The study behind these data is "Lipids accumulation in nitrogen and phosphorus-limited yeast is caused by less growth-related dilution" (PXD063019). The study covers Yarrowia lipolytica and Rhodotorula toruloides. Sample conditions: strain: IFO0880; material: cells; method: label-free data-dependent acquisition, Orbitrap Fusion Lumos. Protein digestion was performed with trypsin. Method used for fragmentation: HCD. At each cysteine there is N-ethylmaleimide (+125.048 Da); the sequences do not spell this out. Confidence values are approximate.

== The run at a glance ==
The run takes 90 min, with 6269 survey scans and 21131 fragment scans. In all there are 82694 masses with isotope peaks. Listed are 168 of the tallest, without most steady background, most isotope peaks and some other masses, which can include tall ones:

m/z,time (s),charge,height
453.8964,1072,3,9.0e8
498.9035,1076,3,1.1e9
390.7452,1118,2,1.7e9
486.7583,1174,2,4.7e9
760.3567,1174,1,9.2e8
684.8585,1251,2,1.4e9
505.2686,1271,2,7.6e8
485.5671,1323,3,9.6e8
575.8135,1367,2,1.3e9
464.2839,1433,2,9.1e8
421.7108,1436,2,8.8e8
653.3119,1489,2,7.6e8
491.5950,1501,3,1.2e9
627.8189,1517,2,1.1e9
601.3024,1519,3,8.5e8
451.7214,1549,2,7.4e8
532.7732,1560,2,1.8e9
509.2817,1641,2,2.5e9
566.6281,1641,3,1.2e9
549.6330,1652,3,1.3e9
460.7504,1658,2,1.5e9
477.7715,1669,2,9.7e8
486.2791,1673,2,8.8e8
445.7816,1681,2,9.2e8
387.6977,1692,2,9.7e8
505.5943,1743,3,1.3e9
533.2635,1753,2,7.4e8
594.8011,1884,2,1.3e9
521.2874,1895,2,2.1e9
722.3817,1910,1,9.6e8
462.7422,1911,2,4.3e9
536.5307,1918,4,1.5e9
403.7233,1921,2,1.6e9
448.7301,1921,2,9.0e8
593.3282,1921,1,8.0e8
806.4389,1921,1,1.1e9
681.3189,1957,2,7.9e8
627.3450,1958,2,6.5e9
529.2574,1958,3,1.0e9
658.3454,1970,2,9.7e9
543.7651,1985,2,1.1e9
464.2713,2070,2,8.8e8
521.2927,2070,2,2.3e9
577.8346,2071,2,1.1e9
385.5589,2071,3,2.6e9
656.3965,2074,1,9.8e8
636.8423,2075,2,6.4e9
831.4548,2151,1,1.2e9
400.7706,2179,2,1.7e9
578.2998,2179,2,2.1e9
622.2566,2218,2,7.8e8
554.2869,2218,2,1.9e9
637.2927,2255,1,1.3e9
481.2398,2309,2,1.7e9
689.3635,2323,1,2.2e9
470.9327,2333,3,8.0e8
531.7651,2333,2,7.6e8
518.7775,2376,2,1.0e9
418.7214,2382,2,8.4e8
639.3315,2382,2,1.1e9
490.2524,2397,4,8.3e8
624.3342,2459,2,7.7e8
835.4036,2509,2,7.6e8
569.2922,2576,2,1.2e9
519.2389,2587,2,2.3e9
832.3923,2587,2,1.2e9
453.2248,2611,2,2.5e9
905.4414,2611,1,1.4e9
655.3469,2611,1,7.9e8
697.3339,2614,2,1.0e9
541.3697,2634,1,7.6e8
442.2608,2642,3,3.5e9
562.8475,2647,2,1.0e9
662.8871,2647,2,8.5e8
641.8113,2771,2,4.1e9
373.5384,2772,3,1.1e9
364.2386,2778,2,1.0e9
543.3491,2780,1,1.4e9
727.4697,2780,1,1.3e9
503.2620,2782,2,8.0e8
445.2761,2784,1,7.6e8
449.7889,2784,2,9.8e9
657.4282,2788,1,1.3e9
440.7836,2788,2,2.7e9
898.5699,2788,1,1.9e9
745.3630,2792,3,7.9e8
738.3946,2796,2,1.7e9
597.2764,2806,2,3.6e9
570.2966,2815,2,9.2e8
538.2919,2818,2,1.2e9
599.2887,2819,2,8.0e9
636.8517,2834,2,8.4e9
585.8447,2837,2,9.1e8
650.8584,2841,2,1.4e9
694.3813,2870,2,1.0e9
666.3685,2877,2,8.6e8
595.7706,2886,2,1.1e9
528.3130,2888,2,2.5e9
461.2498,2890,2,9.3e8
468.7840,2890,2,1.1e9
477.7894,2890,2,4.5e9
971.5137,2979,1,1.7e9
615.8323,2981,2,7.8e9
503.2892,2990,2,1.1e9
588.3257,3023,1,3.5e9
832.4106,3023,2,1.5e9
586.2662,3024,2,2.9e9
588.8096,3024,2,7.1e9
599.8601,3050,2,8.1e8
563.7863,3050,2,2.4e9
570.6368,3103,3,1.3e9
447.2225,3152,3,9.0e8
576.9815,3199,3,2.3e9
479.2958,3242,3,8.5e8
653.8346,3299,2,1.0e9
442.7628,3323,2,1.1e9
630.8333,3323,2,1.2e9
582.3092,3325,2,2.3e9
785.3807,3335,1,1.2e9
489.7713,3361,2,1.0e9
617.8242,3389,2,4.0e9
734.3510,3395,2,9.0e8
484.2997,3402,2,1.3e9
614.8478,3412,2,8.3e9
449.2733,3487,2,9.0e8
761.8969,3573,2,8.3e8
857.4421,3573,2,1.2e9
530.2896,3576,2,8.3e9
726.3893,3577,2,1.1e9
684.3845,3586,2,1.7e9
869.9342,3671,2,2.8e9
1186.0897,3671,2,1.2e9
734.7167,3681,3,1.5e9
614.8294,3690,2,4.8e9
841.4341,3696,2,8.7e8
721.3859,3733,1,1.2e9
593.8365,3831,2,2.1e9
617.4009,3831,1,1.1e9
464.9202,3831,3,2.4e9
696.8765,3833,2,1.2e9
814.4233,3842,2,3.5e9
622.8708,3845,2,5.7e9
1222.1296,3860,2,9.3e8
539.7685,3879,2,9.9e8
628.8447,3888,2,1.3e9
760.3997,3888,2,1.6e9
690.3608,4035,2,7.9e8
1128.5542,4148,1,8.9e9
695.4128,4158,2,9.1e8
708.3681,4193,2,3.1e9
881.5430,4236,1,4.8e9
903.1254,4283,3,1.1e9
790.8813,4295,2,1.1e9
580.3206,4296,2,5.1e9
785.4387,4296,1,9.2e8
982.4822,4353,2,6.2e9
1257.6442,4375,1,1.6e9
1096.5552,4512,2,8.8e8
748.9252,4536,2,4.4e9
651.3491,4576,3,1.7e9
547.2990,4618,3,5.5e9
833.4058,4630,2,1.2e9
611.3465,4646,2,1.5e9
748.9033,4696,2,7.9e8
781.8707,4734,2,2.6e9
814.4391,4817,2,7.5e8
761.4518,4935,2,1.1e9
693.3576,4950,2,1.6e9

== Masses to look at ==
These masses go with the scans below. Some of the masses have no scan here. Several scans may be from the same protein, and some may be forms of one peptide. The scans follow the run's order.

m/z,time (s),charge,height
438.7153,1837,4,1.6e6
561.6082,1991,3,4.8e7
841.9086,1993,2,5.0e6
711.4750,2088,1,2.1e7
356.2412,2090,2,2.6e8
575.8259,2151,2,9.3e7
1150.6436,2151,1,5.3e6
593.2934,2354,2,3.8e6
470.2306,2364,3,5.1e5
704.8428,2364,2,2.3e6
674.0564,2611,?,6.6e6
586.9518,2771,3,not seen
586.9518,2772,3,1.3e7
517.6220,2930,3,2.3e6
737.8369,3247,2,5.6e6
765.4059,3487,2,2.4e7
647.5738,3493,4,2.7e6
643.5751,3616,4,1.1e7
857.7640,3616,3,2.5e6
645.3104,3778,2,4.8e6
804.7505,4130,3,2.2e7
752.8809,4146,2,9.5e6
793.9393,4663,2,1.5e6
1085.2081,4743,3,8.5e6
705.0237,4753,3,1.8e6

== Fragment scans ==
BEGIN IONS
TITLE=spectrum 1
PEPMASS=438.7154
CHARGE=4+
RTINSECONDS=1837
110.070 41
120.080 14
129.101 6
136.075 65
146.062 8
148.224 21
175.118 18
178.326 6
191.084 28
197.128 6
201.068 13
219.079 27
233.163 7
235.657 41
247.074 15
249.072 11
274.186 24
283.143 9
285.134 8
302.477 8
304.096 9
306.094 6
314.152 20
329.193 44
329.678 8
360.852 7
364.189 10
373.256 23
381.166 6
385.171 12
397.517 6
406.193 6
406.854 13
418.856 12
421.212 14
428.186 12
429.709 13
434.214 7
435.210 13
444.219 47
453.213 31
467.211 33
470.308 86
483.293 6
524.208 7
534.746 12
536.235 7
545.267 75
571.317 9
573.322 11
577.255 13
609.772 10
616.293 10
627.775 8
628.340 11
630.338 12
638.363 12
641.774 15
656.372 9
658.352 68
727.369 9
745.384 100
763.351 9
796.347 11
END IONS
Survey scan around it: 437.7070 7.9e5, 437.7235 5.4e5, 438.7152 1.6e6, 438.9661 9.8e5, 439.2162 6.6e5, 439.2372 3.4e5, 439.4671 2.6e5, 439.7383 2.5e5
Leading candidate: HFNHLM(ox)HYGEPVVR
Confidence: 99%
Source protein: 26S proteasome regulatory subunit RPN1 (FGENESH: predicted gene_10.198, A0A0K3CM27)
Fragment ions:
470.308: y_4
136.075: imm. Y
235.657: y_4^2
110.070: imm. H
467.211: b_7^2
191.084: b_3-18^2
274.186: y_2
373.256: y_3
175.118: y_1
641.774: b_10^2
120.080: imm. F
577.255: b_9^2
428.186: b_10^3
385.171: b_9^3
638.363: y_6-18
796.347: b_6
656.372: y_6
285.134: b_2
536.235: b_4
434.214: precursor-18^4
381.166: b_3-18

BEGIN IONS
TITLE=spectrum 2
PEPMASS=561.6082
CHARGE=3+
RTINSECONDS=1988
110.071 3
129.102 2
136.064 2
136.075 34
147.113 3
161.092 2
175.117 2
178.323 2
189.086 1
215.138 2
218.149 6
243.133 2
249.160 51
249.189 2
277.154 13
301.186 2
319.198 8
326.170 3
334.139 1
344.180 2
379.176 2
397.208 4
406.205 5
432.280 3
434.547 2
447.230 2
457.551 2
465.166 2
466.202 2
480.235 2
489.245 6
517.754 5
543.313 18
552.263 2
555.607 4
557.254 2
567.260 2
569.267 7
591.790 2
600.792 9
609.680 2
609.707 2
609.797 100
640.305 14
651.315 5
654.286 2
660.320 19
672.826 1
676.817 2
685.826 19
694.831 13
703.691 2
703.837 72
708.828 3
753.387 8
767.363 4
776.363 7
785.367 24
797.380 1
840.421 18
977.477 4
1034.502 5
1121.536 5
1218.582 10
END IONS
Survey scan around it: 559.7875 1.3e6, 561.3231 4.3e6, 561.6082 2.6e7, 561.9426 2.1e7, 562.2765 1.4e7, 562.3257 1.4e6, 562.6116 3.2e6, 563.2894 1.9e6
Leading candidate: LYSTPSGHSIAYGSSR
Confidence: 99%
Source protein: Small ribosomal subunit protein uS5m (FGENESH: predicted gene_9.98, A0A0K3CNY6)
Fragment ions:
609.797: y_12^2
703.837: y_14^2
249.160: a_2
136.075: imm. Y
785.367: y_15^2
660.320: y_13^2
840.421: y_8
640.305: y_6
277.154: b_2
694.831: y_14-18^2
1218.582: y_12
600.792: y_12-18^2
753.387: y_7
569.267: y_5
776.363: y_15-18^2
489.245: y_9^2
651.315: y_13-18^2
517.754: y_10^2
406.205: y_4
1121.536: y_11
1034.502: y_10
977.477: y_9
555.607: precursor-18^3
110.071: imm. H
552.263: y_11-18^2
161.092: internal ST-28
175.117: y_1
379.176: internal PSGH
466.202: internal PSGHS
480.235: y_9-18^2
189.086: internal ST

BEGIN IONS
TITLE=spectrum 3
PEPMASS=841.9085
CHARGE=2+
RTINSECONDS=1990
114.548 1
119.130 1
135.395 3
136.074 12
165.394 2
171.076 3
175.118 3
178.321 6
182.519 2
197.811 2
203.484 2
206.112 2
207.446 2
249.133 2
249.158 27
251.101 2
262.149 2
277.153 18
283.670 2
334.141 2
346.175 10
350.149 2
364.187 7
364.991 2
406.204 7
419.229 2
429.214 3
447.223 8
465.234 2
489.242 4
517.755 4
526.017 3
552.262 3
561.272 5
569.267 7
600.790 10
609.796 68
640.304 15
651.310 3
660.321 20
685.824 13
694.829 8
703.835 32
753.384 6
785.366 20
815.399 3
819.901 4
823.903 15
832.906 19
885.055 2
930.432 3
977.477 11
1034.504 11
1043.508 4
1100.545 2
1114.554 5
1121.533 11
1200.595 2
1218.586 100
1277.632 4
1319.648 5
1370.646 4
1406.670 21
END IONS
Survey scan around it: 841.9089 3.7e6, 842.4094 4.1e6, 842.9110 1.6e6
The same neutral mass as scan 2, at another charge and at about the same time. Shared peaks include scan 2's y_10, y_10^2, y_11, y_12, y_12^2, y_13^2, y_14^2 and y_15^2.
Leading candidate: LYSTPSGHSIAYGSSR
Confidence: 99%
Source protein: Small ribosomal subunit protein uS5m (FGENESH: predicted gene_9.98, A0A0K3CNY6)
Fragment ions:
1218.586: y_12
609.796: y_12^2
703.835: y_14^2
249.158: a_2
1406.670: y_14
660.321: y_13^2
785.366: y_15^2
832.906: precursor-18^2
277.153: b_2
640.304: y_6
136.074: imm. Y
977.477: y_9
1121.533: y_11
1034.504: y_10
600.790: y_12-18^2
346.175: b_3-18
447.223: b_4-18
694.829: y_14-18^2
364.187: b_3
569.267: y_5
406.204: y_4
753.384: y_7
1319.648: y_13
561.272: y_11^2
1114.554: b_11
489.242: y_9^2
517.755: y_10^2
1043.508: b_10
175.118: y_1
651.310: y_13-18^2
930.432: b_9
552.262: y_11-18^2
465.234: b_4
251.101: internal YS
262.149: y_2

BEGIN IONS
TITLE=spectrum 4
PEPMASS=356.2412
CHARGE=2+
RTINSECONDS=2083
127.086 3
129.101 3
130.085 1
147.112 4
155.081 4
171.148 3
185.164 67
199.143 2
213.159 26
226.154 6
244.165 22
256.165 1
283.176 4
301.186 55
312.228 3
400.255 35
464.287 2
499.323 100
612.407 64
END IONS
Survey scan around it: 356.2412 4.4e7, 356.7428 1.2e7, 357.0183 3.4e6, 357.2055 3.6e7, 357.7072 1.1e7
Leading candidate: VLVVGPK
Confidence: 99%
Source protein: Putative GGC1-protein of the mitochondrial carrier family (AAT19DRAFT_13757, A0A061BIG1)
Fragment ions:
499.323: y_5
185.164: a_2
612.407: y_6
301.186: y_3
400.255: y_4
213.159: b_2
244.165: y_2
226.154: y_2-18
283.176: y_3-18
147.112: y_1
155.081: internal GP
127.086: internal GP-28
171.148: internal VV-28
129.101: y_1-18
312.228: b_3
199.143: internal VV
130.085: y_1-17
256.165: internal VVG

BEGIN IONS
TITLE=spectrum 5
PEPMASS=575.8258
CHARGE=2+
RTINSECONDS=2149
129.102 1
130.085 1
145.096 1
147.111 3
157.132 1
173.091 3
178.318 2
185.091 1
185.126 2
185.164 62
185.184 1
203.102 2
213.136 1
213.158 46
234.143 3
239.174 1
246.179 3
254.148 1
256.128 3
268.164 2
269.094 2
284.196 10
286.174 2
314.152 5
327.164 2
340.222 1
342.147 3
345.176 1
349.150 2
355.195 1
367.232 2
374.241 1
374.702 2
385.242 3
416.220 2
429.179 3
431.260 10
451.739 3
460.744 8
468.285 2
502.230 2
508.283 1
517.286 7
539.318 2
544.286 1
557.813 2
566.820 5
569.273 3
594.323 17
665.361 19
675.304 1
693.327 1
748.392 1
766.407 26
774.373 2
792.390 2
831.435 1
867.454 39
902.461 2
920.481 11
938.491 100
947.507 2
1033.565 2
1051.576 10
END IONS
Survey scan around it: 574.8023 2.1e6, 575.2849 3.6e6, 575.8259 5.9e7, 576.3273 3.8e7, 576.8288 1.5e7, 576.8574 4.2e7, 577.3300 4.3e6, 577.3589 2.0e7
Leading candidate: VLATTAYGQVK
Confidence: 99%
Source protein: Small ribosomal subunit protein uS5m (FGENESH: predicted gene_9.98, A0A0K3CNY6)
Fragment ions:
938.491: y_9
185.164: a_2
213.158: b_2
867.454: y_8
766.407: y_7
665.361: y_6
594.323: y_5
920.481: y_9-18
1051.576: y_10
431.260: y_4
284.196: b_3
460.744: y_9-18^2
517.286: y_10-18^2
566.820: precursor-18^2
173.091: internal AT
147.111: y_1
385.242: b_4
246.179: y_2
367.232: b_4-18
349.150: internal YGQ
468.285: b_5-18
268.164: internal LAT-18
203.102: internal TT
374.702: y_7-18^2
185.126: internal LA
539.318: b_6-18
1033.565: y_10-18
286.174: internal LAT
185.091: internal TT-18
129.102: y_1-18
374.241: y_3
157.132: internal LA-28
130.085: y_1-17
748.392: y_7-18
345.176: internal ATTA
145.096: internal AT-28

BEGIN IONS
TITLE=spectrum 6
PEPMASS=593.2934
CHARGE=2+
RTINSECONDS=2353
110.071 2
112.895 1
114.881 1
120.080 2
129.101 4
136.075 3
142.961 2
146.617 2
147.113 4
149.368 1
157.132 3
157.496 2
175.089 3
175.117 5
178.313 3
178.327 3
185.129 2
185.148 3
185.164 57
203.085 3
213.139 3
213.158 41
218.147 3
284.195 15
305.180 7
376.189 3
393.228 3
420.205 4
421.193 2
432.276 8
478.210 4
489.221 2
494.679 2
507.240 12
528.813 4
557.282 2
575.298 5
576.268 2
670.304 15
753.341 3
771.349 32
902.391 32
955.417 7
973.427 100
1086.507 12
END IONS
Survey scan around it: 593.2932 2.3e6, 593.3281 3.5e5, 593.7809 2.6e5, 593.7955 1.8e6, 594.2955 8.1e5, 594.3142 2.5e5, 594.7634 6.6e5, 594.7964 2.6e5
Leading candidate: VLAMTYSDTGK
Confidence: 99%
Source protein: 26S proteasome regulatory subunit RPN1 (FGENESH: predicted gene_10.198, A0A0K3CM27)
Fragment ions:
973.427: y_9
185.164: a_2
213.158: b_2
771.349: y_7
902.391: y_8
670.304: y_6
284.195: b_3
507.240: y_5
1086.507: y_10
955.417: y_9-18
305.180: y_3
478.210: y_9-18^2
147.113: y_1
129.101: y_1-18
420.205: y_4
157.132: internal LA-28
175.089: internal AM-28
136.075: imm. Y
753.341: y_7-18
203.085: internal AM
185.129: internal LA
489.221: y_5-18

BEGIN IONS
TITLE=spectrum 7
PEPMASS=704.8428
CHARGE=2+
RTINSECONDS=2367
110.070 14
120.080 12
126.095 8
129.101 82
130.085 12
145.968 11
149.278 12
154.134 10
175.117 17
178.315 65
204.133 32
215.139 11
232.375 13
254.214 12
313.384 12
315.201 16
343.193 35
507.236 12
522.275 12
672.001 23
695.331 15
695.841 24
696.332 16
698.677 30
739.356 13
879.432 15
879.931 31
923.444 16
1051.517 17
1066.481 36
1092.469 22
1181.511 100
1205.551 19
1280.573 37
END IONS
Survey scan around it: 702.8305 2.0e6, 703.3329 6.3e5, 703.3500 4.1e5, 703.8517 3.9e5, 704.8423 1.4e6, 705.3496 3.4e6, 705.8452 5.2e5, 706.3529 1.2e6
Leading candidate: KVN(deam)GMMTAEEIGK
Confidence: 90%
Source protein: Small ribosomal subunit protein uS5m (FGENESH: predicted gene_9.98, A0A0K3CNY6)
Fragment ions:
1181.511: y_11
129.101: y_1-18
1280.573: y_12
1066.481: y_10
343.193: b_3
204.133: y_2
695.841: precursor-18^2
1092.469: b_10
1205.551: b_11
696.332: precursor-17^2
315.201: a_3
130.085: y_1-17

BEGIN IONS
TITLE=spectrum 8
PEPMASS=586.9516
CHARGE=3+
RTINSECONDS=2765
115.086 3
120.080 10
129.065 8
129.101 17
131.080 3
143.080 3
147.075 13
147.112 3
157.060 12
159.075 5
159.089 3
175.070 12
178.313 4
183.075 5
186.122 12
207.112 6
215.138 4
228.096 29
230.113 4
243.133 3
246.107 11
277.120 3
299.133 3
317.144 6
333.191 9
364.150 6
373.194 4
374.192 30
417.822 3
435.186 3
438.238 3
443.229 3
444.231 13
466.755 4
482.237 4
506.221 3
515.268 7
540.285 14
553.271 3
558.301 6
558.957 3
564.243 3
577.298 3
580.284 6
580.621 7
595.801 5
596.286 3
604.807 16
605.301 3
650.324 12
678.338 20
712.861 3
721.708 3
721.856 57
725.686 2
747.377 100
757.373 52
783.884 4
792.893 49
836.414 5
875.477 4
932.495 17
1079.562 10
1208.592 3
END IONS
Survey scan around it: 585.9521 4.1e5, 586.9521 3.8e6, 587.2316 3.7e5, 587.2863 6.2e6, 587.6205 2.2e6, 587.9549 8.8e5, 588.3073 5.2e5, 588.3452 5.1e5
Leading candidate: SSAASFEFGKPPAGSYR
Confidence: 99%
Source protein: BY PROTMAP: gi|472585191|gb|EMS22757.1| homeobox protein OTX [Rhodosporidium toruloides NP11] gi|647400043|emb|CDR45147.1| RHTO0S10e05512g1_1 [Rhodosporidium toruloides] (FGENESH: predicted gene_6.176, A0A0K3CEP2)
Fragment ions:
747.377: y_7
721.856: y_13^2
757.373: y_14^2
792.893: y_15^2
374.192: y_7^2
228.096: b_3-18
678.338: y_12^2
932.495: y_9
604.807: y_11^2
540.285: y_10^2
147.075: a_2
157.060: b_2-18
175.070: b_2
186.122: internal GK
650.324: y_6
246.107: b_3
1079.562: y_10
120.080: imm. F
333.191: internal FGK
129.065: internal AG
317.144: b_4
364.150: internal SFE
595.801: y_11-18^2
836.414: y_16^2
159.075: internal SA
783.884: y_15-18^2
466.755: y_9^2
875.477: y_8
230.113: internal SAA
482.237: y_4
131.080: internal SA-28
553.271: y_5
1208.592: y_11
712.861: y_13-18^2
299.133: b_4-18
277.120: internal FE
438.238: y_8^2
596.286: y_11-17^2
115.086: internal AA-28
143.080: internal AA
435.186: internal ASFE

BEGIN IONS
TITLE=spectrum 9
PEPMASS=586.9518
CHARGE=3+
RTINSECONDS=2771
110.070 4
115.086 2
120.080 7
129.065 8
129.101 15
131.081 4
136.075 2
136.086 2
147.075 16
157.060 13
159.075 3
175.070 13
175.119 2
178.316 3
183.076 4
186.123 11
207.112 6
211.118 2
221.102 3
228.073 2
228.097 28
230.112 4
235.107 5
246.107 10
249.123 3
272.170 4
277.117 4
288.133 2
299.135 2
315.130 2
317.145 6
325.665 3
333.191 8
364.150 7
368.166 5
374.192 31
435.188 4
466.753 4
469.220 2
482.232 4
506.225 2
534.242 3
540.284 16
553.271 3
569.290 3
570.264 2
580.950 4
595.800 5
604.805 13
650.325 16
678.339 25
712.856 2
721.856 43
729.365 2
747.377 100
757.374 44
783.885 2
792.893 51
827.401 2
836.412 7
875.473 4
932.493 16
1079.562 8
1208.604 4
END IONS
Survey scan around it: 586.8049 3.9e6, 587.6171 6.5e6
The same precursor as scan 8 and at about the same time. Shared peaks include that scan's y_10^2, y_11, y_11^2, y_12^2, y_13^2, y_14^2, y_15^2 and y_16^2.
Leading candidate: SSAASFEFGKPPAGSYR
Confidence: 99%
Source protein: BY PROTMAP: gi|472585191|gb|EMS22757.1| homeobox protein OTX [Rhodosporidium toruloides NP11] gi|647400043|emb|CDR45147.1| RHTO0S10e05512g1_1 [Rhodosporidium toruloides] (FGENESH: predicted gene_6.176, A0A0K3CEP2)
Fragment ions:
747.377: y_7
792.893: y_15^2
757.374: y_14^2
721.856: y_13^2
374.192: y_7^2
228.097: b_3-18
678.339: y_12^2
650.325: y_6
147.075: a_2
932.493: y_9
540.284: y_10^2
175.070: b_2
604.805: y_11^2
157.060: b_2-18
186.123: internal GK
246.107: b_3
1079.562: y_10
333.191: internal FGK
129.065: internal AG
120.080: imm. F
836.412: y_16^2
364.150: internal SFE
207.112: internal SF-28
317.145: b_4
595.800: y_11-18^2
235.107: internal SF
466.753: y_9^2
875.473: y_8
482.232: y_4
277.117: internal FE
230.112: internal SAA
580.950: precursor-18^3
435.188: internal ASFE
131.081: internal SA-28
1208.604: y_11
325.665: y_6^2
249.123: internal FE-28
553.271: y_5
159.075: internal SA
299.135: b_4-18
783.885: y_15-18^2
827.401: y_16-18^2
712.856: y_13-18^2
729.365: y_7-18
136.075: imm. Y
175.119: y_1

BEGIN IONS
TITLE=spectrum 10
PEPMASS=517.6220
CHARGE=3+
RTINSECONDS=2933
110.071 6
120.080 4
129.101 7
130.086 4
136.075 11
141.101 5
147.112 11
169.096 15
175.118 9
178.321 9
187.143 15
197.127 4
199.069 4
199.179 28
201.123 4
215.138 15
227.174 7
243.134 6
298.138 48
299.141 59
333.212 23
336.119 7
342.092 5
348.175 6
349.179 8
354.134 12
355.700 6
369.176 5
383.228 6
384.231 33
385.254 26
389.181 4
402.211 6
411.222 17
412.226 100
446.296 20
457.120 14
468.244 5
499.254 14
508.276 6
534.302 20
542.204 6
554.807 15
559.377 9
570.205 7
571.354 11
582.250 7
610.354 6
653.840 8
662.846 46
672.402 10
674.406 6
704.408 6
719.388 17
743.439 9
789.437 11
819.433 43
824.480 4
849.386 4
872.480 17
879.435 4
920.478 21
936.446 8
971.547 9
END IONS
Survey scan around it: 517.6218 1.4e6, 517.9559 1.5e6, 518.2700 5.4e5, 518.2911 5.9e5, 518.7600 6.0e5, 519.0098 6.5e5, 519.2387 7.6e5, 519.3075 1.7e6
Leading candidate: LLSEHVEATSVPLR
Confidence: 99%
Source protein: 26S proteasome regulatory subunit RPN1 (FGENESH: predicted gene_10.198, A0A0K3CM27)
Fragment ions:
662.846: y_12^2
199.179: a_2
385.254: y_3
872.480: y_8
719.388: y_13^2
554.807: y_10^2
571.354: y_5
672.402: y_6
971.547: y_9
743.439: y_7
175.118: y_1
653.840: y_12-18^2
227.174: b_2
110.071: imm. H

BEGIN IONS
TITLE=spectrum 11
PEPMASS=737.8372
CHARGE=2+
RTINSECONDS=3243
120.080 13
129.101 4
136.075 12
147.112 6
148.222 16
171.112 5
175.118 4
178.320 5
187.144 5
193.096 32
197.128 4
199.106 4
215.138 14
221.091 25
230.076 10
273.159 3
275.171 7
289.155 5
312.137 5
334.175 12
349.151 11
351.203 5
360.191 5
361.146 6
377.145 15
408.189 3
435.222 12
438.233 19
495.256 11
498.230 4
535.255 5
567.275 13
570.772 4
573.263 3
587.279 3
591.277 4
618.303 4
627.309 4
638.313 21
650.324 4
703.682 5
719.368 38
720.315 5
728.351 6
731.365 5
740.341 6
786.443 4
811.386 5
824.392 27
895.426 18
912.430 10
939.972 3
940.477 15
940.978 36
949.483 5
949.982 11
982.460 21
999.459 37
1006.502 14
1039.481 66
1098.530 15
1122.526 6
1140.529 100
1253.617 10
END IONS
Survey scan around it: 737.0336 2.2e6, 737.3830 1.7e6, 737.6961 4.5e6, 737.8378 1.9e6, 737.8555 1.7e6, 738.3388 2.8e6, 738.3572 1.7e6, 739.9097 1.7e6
Leading candidate: DGGFVSTAYDDTVK
Confidence: 99%
Source protein: Small ribosomal subunit protein uS5m (FGENESH: predicted gene_9.98, A0A0K3CNY6)
Fragment ions:
999.459: y_9
377.145: b_4
1098.530: y_10
120.080: imm. F
136.075: imm. Y
349.151: a_4
912.430: y_8
230.076: b_3
147.112: y_1
740.341: y_6
811.386: y_7
129.101: y_1-18

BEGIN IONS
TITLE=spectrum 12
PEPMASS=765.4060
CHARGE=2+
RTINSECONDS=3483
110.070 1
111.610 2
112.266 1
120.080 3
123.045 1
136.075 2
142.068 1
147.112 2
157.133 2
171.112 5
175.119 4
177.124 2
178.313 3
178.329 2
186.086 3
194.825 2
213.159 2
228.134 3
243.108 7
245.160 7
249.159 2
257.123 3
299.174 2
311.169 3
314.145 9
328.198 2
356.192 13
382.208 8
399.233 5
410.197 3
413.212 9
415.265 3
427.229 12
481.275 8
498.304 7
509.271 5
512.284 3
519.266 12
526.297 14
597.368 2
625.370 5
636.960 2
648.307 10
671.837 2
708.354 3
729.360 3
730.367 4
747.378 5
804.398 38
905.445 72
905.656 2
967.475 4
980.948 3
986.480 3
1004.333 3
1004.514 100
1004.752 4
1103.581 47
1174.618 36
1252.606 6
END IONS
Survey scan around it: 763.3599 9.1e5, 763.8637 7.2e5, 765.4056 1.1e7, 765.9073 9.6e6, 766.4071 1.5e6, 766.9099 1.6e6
Leading candidate: LGGQAVVTGVEGTWR
Confidence: 99%
Source protein: histidine kinase (FGENESH: predicted gene_12.203, A0A0K3CNB3)
Fragment ions:
1004.514: y_9
905.445: y_8
1103.581: y_10
804.398: y_7
1174.618: y_11
526.297: b_6
356.192: b_4
427.229: b_5
519.266: y_4
648.307: y_5
314.145: internal GGQA
243.108: internal GGQ
498.304: a_6
509.271: b_6-17
747.378: y_6
399.233: a_5
171.112: b_2
625.370: b_7
175.119: y_1
729.360: y_6-18
257.123: internal GQA
186.086: internal GQ
228.134: b_3
671.837: y_13-17^2
597.368: a_7
328.198: a_4

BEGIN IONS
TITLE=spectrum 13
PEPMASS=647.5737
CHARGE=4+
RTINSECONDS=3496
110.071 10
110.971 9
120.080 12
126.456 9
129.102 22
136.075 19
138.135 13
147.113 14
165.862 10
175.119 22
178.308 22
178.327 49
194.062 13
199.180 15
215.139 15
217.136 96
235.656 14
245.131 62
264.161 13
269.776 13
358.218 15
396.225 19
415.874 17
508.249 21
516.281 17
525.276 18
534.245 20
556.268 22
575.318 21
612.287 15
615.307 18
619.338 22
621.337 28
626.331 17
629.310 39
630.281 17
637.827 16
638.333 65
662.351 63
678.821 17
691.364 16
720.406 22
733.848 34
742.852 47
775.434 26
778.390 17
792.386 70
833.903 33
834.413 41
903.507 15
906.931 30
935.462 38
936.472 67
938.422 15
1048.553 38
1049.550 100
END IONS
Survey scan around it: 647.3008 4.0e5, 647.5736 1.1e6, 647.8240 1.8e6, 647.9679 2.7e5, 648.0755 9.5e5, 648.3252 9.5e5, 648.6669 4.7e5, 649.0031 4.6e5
Leading candidate: M(ox)RGEEASIEHLSQVTQLSTGEIR
Confidence: 90%
Source protein: Small ribosomal subunit protein uS5m (FGENESH: predicted gene_9.98, A0A0K3CNY6)
Fragment ions:
1049.550: y_19^2
792.386: b_14^2
662.351: y_6
742.852: b_13^2
834.413: b_15-18^2 isotope
733.848: b_13-18^2
833.903: b_15-18^2
906.931: b_16^2
775.434: y_7
175.119: y_1
575.318: y_5
678.821: b_12^2
903.507: y_8
110.071: imm. H

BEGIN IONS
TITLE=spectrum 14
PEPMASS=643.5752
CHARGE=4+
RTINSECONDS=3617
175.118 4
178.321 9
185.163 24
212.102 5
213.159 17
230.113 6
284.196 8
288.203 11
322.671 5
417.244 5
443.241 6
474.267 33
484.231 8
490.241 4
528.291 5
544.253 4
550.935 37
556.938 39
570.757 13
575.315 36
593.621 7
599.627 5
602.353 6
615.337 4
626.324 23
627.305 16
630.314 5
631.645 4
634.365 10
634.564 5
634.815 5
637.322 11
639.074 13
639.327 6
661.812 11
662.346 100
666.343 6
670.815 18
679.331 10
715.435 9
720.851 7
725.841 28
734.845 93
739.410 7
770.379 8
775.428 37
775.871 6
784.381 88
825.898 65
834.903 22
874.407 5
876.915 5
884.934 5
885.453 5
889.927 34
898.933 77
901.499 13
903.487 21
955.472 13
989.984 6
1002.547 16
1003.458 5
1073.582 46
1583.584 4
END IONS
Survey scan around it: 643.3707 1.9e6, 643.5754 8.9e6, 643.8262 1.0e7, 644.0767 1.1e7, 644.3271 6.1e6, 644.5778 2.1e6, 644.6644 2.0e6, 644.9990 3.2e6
Relative to scan 13, the neutral mass is about 15.99 Da lighter. The peaks in common include scan 13's y_1, y_5, y_6, y_7 and y_8. Moved by the same mass, divided by the ion's charge: that scan's b_12^2 to 670.815, b_13^2 to 734.845, b_14^2 to 784.381, b_16^2 to 898.933.
Leading candidate: MRGEEASIEHLSQVTQLSTGEIR
Confidence: 99%
Source protein: Small ribosomal subunit protein uS5m (FGENESH: predicted gene_9.98, A0A0K3CNY6)
Fragment ions:
662.346: y_6
734.845: b_13^2
784.381: b_14^2
898.933: b_16^2
825.898: b_15-18^2
556.938: b_15^3
775.428: y_7
575.315: y_5
889.927: b_16-18^2
474.267: y_4
725.841: b_13-18^2
834.903: b_15^2
903.487: y_8
670.815: b_12^2
627.305: b_11^2
955.472: b_17^2
570.757: b_10^2
639.074: precursor-18^4
637.322: b_17^3
288.203: y_2
661.812: b_12-18^2
989.984: b_18-18^2
230.113: internal TQ
639.327: precursor-18^4 isotope
443.241: y_8-18^2
775.871: b_14-17^2
599.627: b_16^3
417.244: y_3
322.671: y_6-18^2
874.407: b_8
1003.458: b_9
212.102: internal TQ-18
175.118: y_1

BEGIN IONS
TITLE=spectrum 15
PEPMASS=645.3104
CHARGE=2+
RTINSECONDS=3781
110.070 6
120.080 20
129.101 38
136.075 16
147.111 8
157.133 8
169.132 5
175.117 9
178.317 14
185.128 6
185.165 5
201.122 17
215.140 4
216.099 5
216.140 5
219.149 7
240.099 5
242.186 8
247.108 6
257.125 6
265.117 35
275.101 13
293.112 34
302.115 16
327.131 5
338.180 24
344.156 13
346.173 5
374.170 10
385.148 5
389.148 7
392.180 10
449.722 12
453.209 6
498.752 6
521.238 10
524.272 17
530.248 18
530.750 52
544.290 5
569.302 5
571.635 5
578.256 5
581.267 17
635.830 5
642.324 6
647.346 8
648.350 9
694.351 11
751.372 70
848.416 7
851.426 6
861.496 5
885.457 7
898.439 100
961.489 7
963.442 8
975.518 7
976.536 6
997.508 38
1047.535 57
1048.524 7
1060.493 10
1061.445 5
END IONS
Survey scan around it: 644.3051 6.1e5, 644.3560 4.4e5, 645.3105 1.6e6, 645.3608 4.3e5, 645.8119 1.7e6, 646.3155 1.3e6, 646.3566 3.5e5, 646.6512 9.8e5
Leading candidate: EYVFGLQDYR
Confidence: 99%
Source protein: Putative GGC1-protein of the mitochondrial carrier family (AAT19DRAFT_13757, A0A061BIG1)
Fragment ions:
898.439: y_7
751.372: y_6
997.508: y_8
265.117: a_2
293.112: b_2
338.180: y_2
120.080: imm. F
581.267: y_4
136.075: imm. Y
275.101: b_2-18
449.722: y_7^2
694.351: y_5
374.170: b_3-18
392.180: b_3
521.238: b_4-18
175.117: y_1
453.209: y_3
578.256: b_5-18

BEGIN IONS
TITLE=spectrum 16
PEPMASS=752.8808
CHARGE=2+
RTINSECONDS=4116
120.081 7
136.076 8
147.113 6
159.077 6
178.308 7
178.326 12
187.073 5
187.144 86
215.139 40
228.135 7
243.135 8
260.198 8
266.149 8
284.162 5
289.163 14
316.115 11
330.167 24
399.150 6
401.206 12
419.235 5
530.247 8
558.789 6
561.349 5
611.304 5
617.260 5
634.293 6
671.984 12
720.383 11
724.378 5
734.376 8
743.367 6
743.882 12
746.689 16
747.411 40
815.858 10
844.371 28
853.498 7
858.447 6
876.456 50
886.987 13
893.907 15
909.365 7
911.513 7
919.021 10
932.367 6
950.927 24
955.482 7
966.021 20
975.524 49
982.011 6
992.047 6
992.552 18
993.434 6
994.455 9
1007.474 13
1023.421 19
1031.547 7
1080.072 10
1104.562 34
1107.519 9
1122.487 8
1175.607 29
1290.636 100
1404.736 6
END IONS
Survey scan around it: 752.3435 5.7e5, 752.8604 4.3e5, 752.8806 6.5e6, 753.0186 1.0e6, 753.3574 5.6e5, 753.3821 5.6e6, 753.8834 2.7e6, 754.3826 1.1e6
Leading candidate: TIDAEVEGEMAVLK
Confidence: 99%
Source protein: histidine kinase (FGENESH: predicted gene_12.203, A0A0K3CNB3)
Fragment ions:
1290.636: y_12
187.144: a_2
876.456: y_8
975.524: y_9
215.139: b_2
747.411: y_7
1104.562: y_10
1175.607: y_11
330.167: b_3
401.206: b_4
743.882: precursor-18^2
316.115: internal DAE
530.247: b_5
260.198: y_2
858.447: y_8-18
159.077: internal DA-28
147.113: y_1
611.304: b_6-18
187.073: internal DA
561.349: y_5

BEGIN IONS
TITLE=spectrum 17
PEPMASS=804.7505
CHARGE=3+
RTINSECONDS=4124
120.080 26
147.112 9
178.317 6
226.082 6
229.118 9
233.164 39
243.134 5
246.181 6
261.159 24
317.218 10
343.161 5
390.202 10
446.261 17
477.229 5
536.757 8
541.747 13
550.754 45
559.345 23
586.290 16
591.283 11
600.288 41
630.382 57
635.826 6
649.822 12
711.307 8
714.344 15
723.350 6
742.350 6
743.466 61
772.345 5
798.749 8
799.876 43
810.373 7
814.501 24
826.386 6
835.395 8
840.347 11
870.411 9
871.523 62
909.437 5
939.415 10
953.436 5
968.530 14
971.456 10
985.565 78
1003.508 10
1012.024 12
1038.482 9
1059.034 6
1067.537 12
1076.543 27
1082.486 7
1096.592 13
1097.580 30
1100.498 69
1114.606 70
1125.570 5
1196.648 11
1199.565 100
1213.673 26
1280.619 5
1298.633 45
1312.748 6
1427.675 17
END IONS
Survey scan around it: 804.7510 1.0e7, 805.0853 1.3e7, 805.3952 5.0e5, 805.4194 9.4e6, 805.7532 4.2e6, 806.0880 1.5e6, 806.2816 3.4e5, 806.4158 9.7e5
Leading candidate: FLESAGHQTEVVENGALALEAVK
Confidence: 99%
Source protein: histidine kinase (FGENESH: predicted gene_12.203, A0A0K3CNB3)
Fragment ions:
1199.565: b_11
985.565: y_10
1114.606: y_11
1100.498: b_10
871.523: y_9
743.466: y_7
630.382: y_6
1298.633: b_12
550.754: b_10^2
799.876: b_15^2
600.288: b_11^2
233.164: a_2
1097.580: y_11-17
1076.543: y_21^2
1213.673: y_12
120.080: imm. F
261.159: b_2
814.501: y_8
559.345: y_5
1427.675: b_13
446.261: y_4
714.344: b_13^2
968.530: y_10-17
541.747: b_10-18^2
1096.592: y_11-18
1012.024: y_20^2
1067.537: y_21-18^2
649.822: b_12^2
591.283: b_11-18^2
1196.648: y_12-17
390.202: b_3
971.456: b_9
1003.508: y_20-17^2
317.218: y_3
229.118: internal EV
147.112: y_1
870.411: b_8
835.395: b_16^2
798.749: precursor-18^3
1082.486: b_10-18
1312.748: y_13
826.386: b_16-18^2
742.350: b_7
246.181: y_2
343.161: internal VEN
477.229: b_4
243.134: internal LE
953.436: b_9-18
1280.619: b_12-18

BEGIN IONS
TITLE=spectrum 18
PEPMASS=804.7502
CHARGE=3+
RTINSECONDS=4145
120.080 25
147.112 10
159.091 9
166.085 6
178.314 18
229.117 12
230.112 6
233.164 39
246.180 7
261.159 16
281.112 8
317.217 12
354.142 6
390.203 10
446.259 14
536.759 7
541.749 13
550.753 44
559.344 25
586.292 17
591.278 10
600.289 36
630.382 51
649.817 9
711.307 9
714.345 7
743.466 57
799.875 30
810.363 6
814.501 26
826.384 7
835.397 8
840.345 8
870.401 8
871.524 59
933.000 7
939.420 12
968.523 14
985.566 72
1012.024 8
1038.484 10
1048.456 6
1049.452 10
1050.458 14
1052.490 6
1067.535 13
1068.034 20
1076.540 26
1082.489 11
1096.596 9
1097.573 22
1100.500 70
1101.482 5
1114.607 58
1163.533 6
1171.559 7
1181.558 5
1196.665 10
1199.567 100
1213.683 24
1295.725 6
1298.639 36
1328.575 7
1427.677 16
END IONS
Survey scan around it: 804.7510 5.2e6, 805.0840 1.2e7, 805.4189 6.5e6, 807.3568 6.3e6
Same precursor as scan 17 and at about the same time. The peaks in common include that scan's y_7, y_8, y_9, y_10, y_11, y_12, y_20^2 and y_21^2.
Leading candidate: FLESAGHQTEVVENGALALEAVK
Confidence: 99%
Source protein: histidine kinase (FGENESH: predicted gene_12.203, A0A0K3CNB3)
Fragment ions:
1199.567: b_11
985.566: y_10
1100.500: b_10
871.524: y_9
1114.607: y_11
743.466: y_7
630.382: y_6
550.753: b_10^2
233.164: a_2
600.289: b_11^2
1298.639: b_12
799.875: b_15^2
814.501: y_8
1076.540: y_21^2
120.080: imm. F
559.344: y_5
1213.683: y_12
1097.573: y_11-17
1068.034: y_21-17^2
261.159: b_2
1427.677: b_13
446.259: y_4
1067.535: y_21-18^2
541.749: b_10-18^2
317.217: y_3
229.117: internal EV
1082.489: b_10-18
147.112: y_1
591.278: b_11-18^2
390.203: b_3
1096.596: y_11-18
649.817: b_12^2
1012.024: y_20^2
835.397: b_16^2
870.401: b_8
826.384: b_16-18^2
933.000: y_18^2
714.345: b_13^2
246.180: y_2
1295.725: y_13-17
230.112: internal QT
1181.558: b_11-18

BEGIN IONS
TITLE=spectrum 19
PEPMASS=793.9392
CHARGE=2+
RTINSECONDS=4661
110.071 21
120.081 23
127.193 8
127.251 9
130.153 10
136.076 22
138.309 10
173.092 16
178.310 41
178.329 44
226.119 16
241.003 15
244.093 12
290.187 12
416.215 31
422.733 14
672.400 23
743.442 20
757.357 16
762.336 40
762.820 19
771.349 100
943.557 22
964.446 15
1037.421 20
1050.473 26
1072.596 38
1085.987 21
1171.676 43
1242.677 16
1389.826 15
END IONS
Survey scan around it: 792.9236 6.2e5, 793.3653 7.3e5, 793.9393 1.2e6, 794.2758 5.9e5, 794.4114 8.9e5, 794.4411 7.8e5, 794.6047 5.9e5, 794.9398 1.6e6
Leading candidate: TATAAVETVAAAVGLGGK
Confidence: 90%
Source protein: 26S proteasome regulatory subunit RPN1 (FGENESH: predicted gene_10.198, A0A0K3CM27)
Fragment ions:
1171.676: y_13
1072.596: y_12
416.215: b_5
672.400: y_8
943.557: y_11
743.442: y_9
173.092: b_2

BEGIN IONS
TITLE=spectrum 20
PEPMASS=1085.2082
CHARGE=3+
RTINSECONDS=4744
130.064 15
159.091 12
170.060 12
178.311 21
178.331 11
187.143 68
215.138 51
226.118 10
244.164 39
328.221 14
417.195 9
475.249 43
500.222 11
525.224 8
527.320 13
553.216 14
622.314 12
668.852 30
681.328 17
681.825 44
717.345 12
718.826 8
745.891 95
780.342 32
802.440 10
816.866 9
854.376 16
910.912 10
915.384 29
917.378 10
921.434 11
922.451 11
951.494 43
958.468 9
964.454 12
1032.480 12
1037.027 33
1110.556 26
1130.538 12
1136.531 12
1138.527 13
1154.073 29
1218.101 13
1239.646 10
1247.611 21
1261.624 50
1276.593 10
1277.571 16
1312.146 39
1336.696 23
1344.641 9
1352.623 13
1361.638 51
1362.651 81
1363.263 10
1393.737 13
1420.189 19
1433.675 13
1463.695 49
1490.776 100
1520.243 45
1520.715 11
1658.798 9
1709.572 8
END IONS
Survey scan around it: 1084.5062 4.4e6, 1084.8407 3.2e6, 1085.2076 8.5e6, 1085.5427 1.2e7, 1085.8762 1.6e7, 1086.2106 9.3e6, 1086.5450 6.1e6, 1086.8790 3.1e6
Leading candidate: TILSDTTSQSFGNPNSLPGPPPSHFFPSVPK
Confidence: 99%
Source protein: BY PROTMAP: gi|472585191|gb|EMS22757.1| homeobox protein OTX [Rhodosporidium toruloides NP11] gi|647400043|emb|CDR45147.1| RHTO0S10e05512g1_1 [Rhodosporidium toruloides] (FGENESH: predicted gene_6.176, A0A0K3CEP2)
Fragment ions:
1490.776: y_14
745.891: y_14^2
1362.651: y_26^2
187.143: a_2
215.138: b_2
1261.624: y_24^2
1463.695: y_28^2
1520.243: y_29^2
951.494: y_18^2
1312.146: y_25^2
244.164: y_2
1037.027: y_20^2
668.852: y_12^2
1154.073: y_22^2
1110.556: y_21^2
1336.696: y_12
1420.189: y_27^2
328.221: b_3
1218.101: y_23^2
527.320: y_5
1393.737: y_13
1352.623: b_13
802.440: y_15^2
1239.646: y_11
417.195: internal LSDT

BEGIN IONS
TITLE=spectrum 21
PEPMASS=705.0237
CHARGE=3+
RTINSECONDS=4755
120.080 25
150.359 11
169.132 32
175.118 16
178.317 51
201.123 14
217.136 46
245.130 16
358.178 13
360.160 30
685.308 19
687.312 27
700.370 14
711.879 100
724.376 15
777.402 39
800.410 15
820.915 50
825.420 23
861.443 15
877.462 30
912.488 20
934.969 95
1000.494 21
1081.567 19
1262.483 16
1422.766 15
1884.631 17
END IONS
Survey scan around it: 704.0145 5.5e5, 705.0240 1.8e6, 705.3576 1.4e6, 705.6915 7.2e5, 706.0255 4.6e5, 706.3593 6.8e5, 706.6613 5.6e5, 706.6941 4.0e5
Leading candidate: LMDLSMPIMGGHEATQIIR
Confidence: 90%
Source protein: histidine kinase (FGENESH: predicted gene_12.203, A0A0K3CNB3)
Fragment ions:
711.879: y_13^2
934.969: y_17^2
820.915: y_15^2
217.136: a_2
777.402: y_14^2
877.462: y_16^2
360.160: b_3
1000.494: y_18^2
1081.567: y_10
175.118: y_1
245.130: b_2
1422.766: y_13
201.123: internal LS

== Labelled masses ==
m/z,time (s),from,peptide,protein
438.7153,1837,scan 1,HFNHLM(ox)HYGEPVVR,26S proteasome regulatory subunit RPN1 (A0A0K3CM27)
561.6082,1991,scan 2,LYSTPSGHSIAYGSSR,Small ribosomal subunit protein uS5m (A0A0K3CNY6)
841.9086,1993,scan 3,LYSTPSGHSIAYGSSR,Small ribosomal subunit protein uS5m (A0A0K3CNY6)
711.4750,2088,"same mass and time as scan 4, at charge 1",VLVVGPK,Putative GGC1-protein of the mitochondrial carrier family (A0A061BIG1)
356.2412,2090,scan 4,VLVVGPK,Putative GGC1-protein of the mitochondrial carrier family (A0A061BIG1)
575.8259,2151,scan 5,VLATTAYGQVK,Small ribosomal subunit protein uS5m (A0A0K3CNY6)
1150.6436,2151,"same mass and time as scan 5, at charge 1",VLATTAYGQVK,Small ribosomal subunit protein uS5m (A0A0K3CNY6)
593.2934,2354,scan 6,VLAMTYSDTGK,26S proteasome regulatory subunit RPN1 (A0A0K3CM27)
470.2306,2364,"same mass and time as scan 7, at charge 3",KVN(deam)GMMTAEEIGK,Small ribosomal subunit protein uS5m (A0A0K3CNY6)
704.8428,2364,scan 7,KVN(deam)GMMTAEEIGK,Small ribosomal subunit protein uS5m (A0A0K3CNY6)
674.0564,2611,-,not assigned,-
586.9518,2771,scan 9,SSAASFEFGKPPAGSYR,BY PROTMAP: gi|472585191|gb|EMS22757.1| homeobox protein OTX [Rhodosporidium toruloides NP11] gi|647400043|emb|CDR45147.1| RHTO0S10e05512g1_1 [Rhodosporidium toruloides] (A0A0K3CEP2)
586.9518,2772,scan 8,SSAASFEFGKPPAGSYR,BY PROTMAP: gi|472585191|gb|EMS22757.1| homeobox protein OTX [Rhodosporidium toruloides NP11] gi|647400043|emb|CDR45147.1| RHTO0S10e05512g1_1 [Rhodosporidium toruloides] (A0A0K3CEP2)
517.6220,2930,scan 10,LLSEHVEATSVPLR,26S proteasome regulatory subunit RPN1 (A0A0K3CM27)
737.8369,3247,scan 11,DGGFVSTAYDDTVK,Small ribosomal subunit protein uS5m (A0A0K3CNY6)
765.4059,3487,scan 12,LGGQAVVTGVEGTWR,histidine kinase (A0A0K3CNB3)
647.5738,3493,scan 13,M(ox)RGEEASIEHLSQVTQLSTGEIR,Small ribosomal subunit protein uS5m (A0A0K3CNY6)
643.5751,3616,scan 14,MRGEEASIEHLSQVTQLSTGEIR,Small ribosomal subunit protein uS5m (A0A0K3CNY6)
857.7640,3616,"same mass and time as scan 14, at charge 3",MRGEEASIEHLSQVTQLSTGEIR,Small ribosomal subunit protein uS5m (A0A0K3CNY6)
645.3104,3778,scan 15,EYVFGLQDYR,Putative GGC1-protein of the mitochondrial carrier family (A0A061BIG1)
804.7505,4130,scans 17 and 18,FLESAGHQTEVVENGALALEAVK,histidine kinase (A0A0K3CNB3)
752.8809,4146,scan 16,TIDAEVEGEMAVLK,histidine kinase (A0A0K3CNB3)
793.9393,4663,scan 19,TATAAVETVAAAVGLGGK,26S proteasome regulatory subunit RPN1 (A0A0K3CM27)
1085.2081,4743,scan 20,TILSDTTSQSFGNPNSLPGPPPSHFFPSVPK,BY PROTMAP: gi|472585191|gb|EMS22757.1| homeobox protein OTX [Rhodosporidium toruloides NP11] gi|647400043|emb|CDR45147.1| RHTO0S10e05512g1_1 [Rhodosporidium toruloides] (A0A0K3CEP2)
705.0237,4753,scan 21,LMDLSMPIMGGHEATQIIR,histidine kinase (A0A0K3CNB3)

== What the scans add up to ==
- Scans 1, 6, 10 and 19: 4 peptides of 26S proteasome regulatory subunit RPN1 (FGENESH: predicted gene_10.198, A0A0K3CM27). These scans cover residues 128-145, 173-183, 506-519 and 695-708 of its 940 residues.
- Scans 2, 3, 5, 7, 11, 13 and 14: 5 peptides of Small ribosomal subunit protein uS5m (FGENESH: predicted gene_9.98, A0A0K3CNY6). These scans cover residues 145-167, 326-338, 409-424, 731-741 and 760-773 of its 992 residues.
- Scans 4 and 15: 2 peptides of Putative GGC1-protein of the mitochondrial carrier family (AAT19DRAFT_13757, A0A061BIG1). These scans cover residues 195-204 and 271-277 of its 296 residues.
- Scans 8, 9 and 20: 2 peptides of BY PROTMAP: gi|472585191|gb|EMS22757.1| homeobox protein OTX [Rhodosporidium toruloides NP11] gi|647400043|emb|CDR45147.1| RHTO0S10e05512g1_1 [Rhodosporidium toruloides] (FGENESH: predicted gene_6.176, A0A0K3CEP2). These scans cover residues 38-68 and 800-816 of its 852 residues.
- Scans 12, 16, 17, 18 and 21: 4 peptides of histidine kinase (FGENESH: predicted gene_12.203, A0A0K3CNB3). These scans cover residues 265-278, 327-341, 1181-1203 and 1211-1229 of its 1301 residues.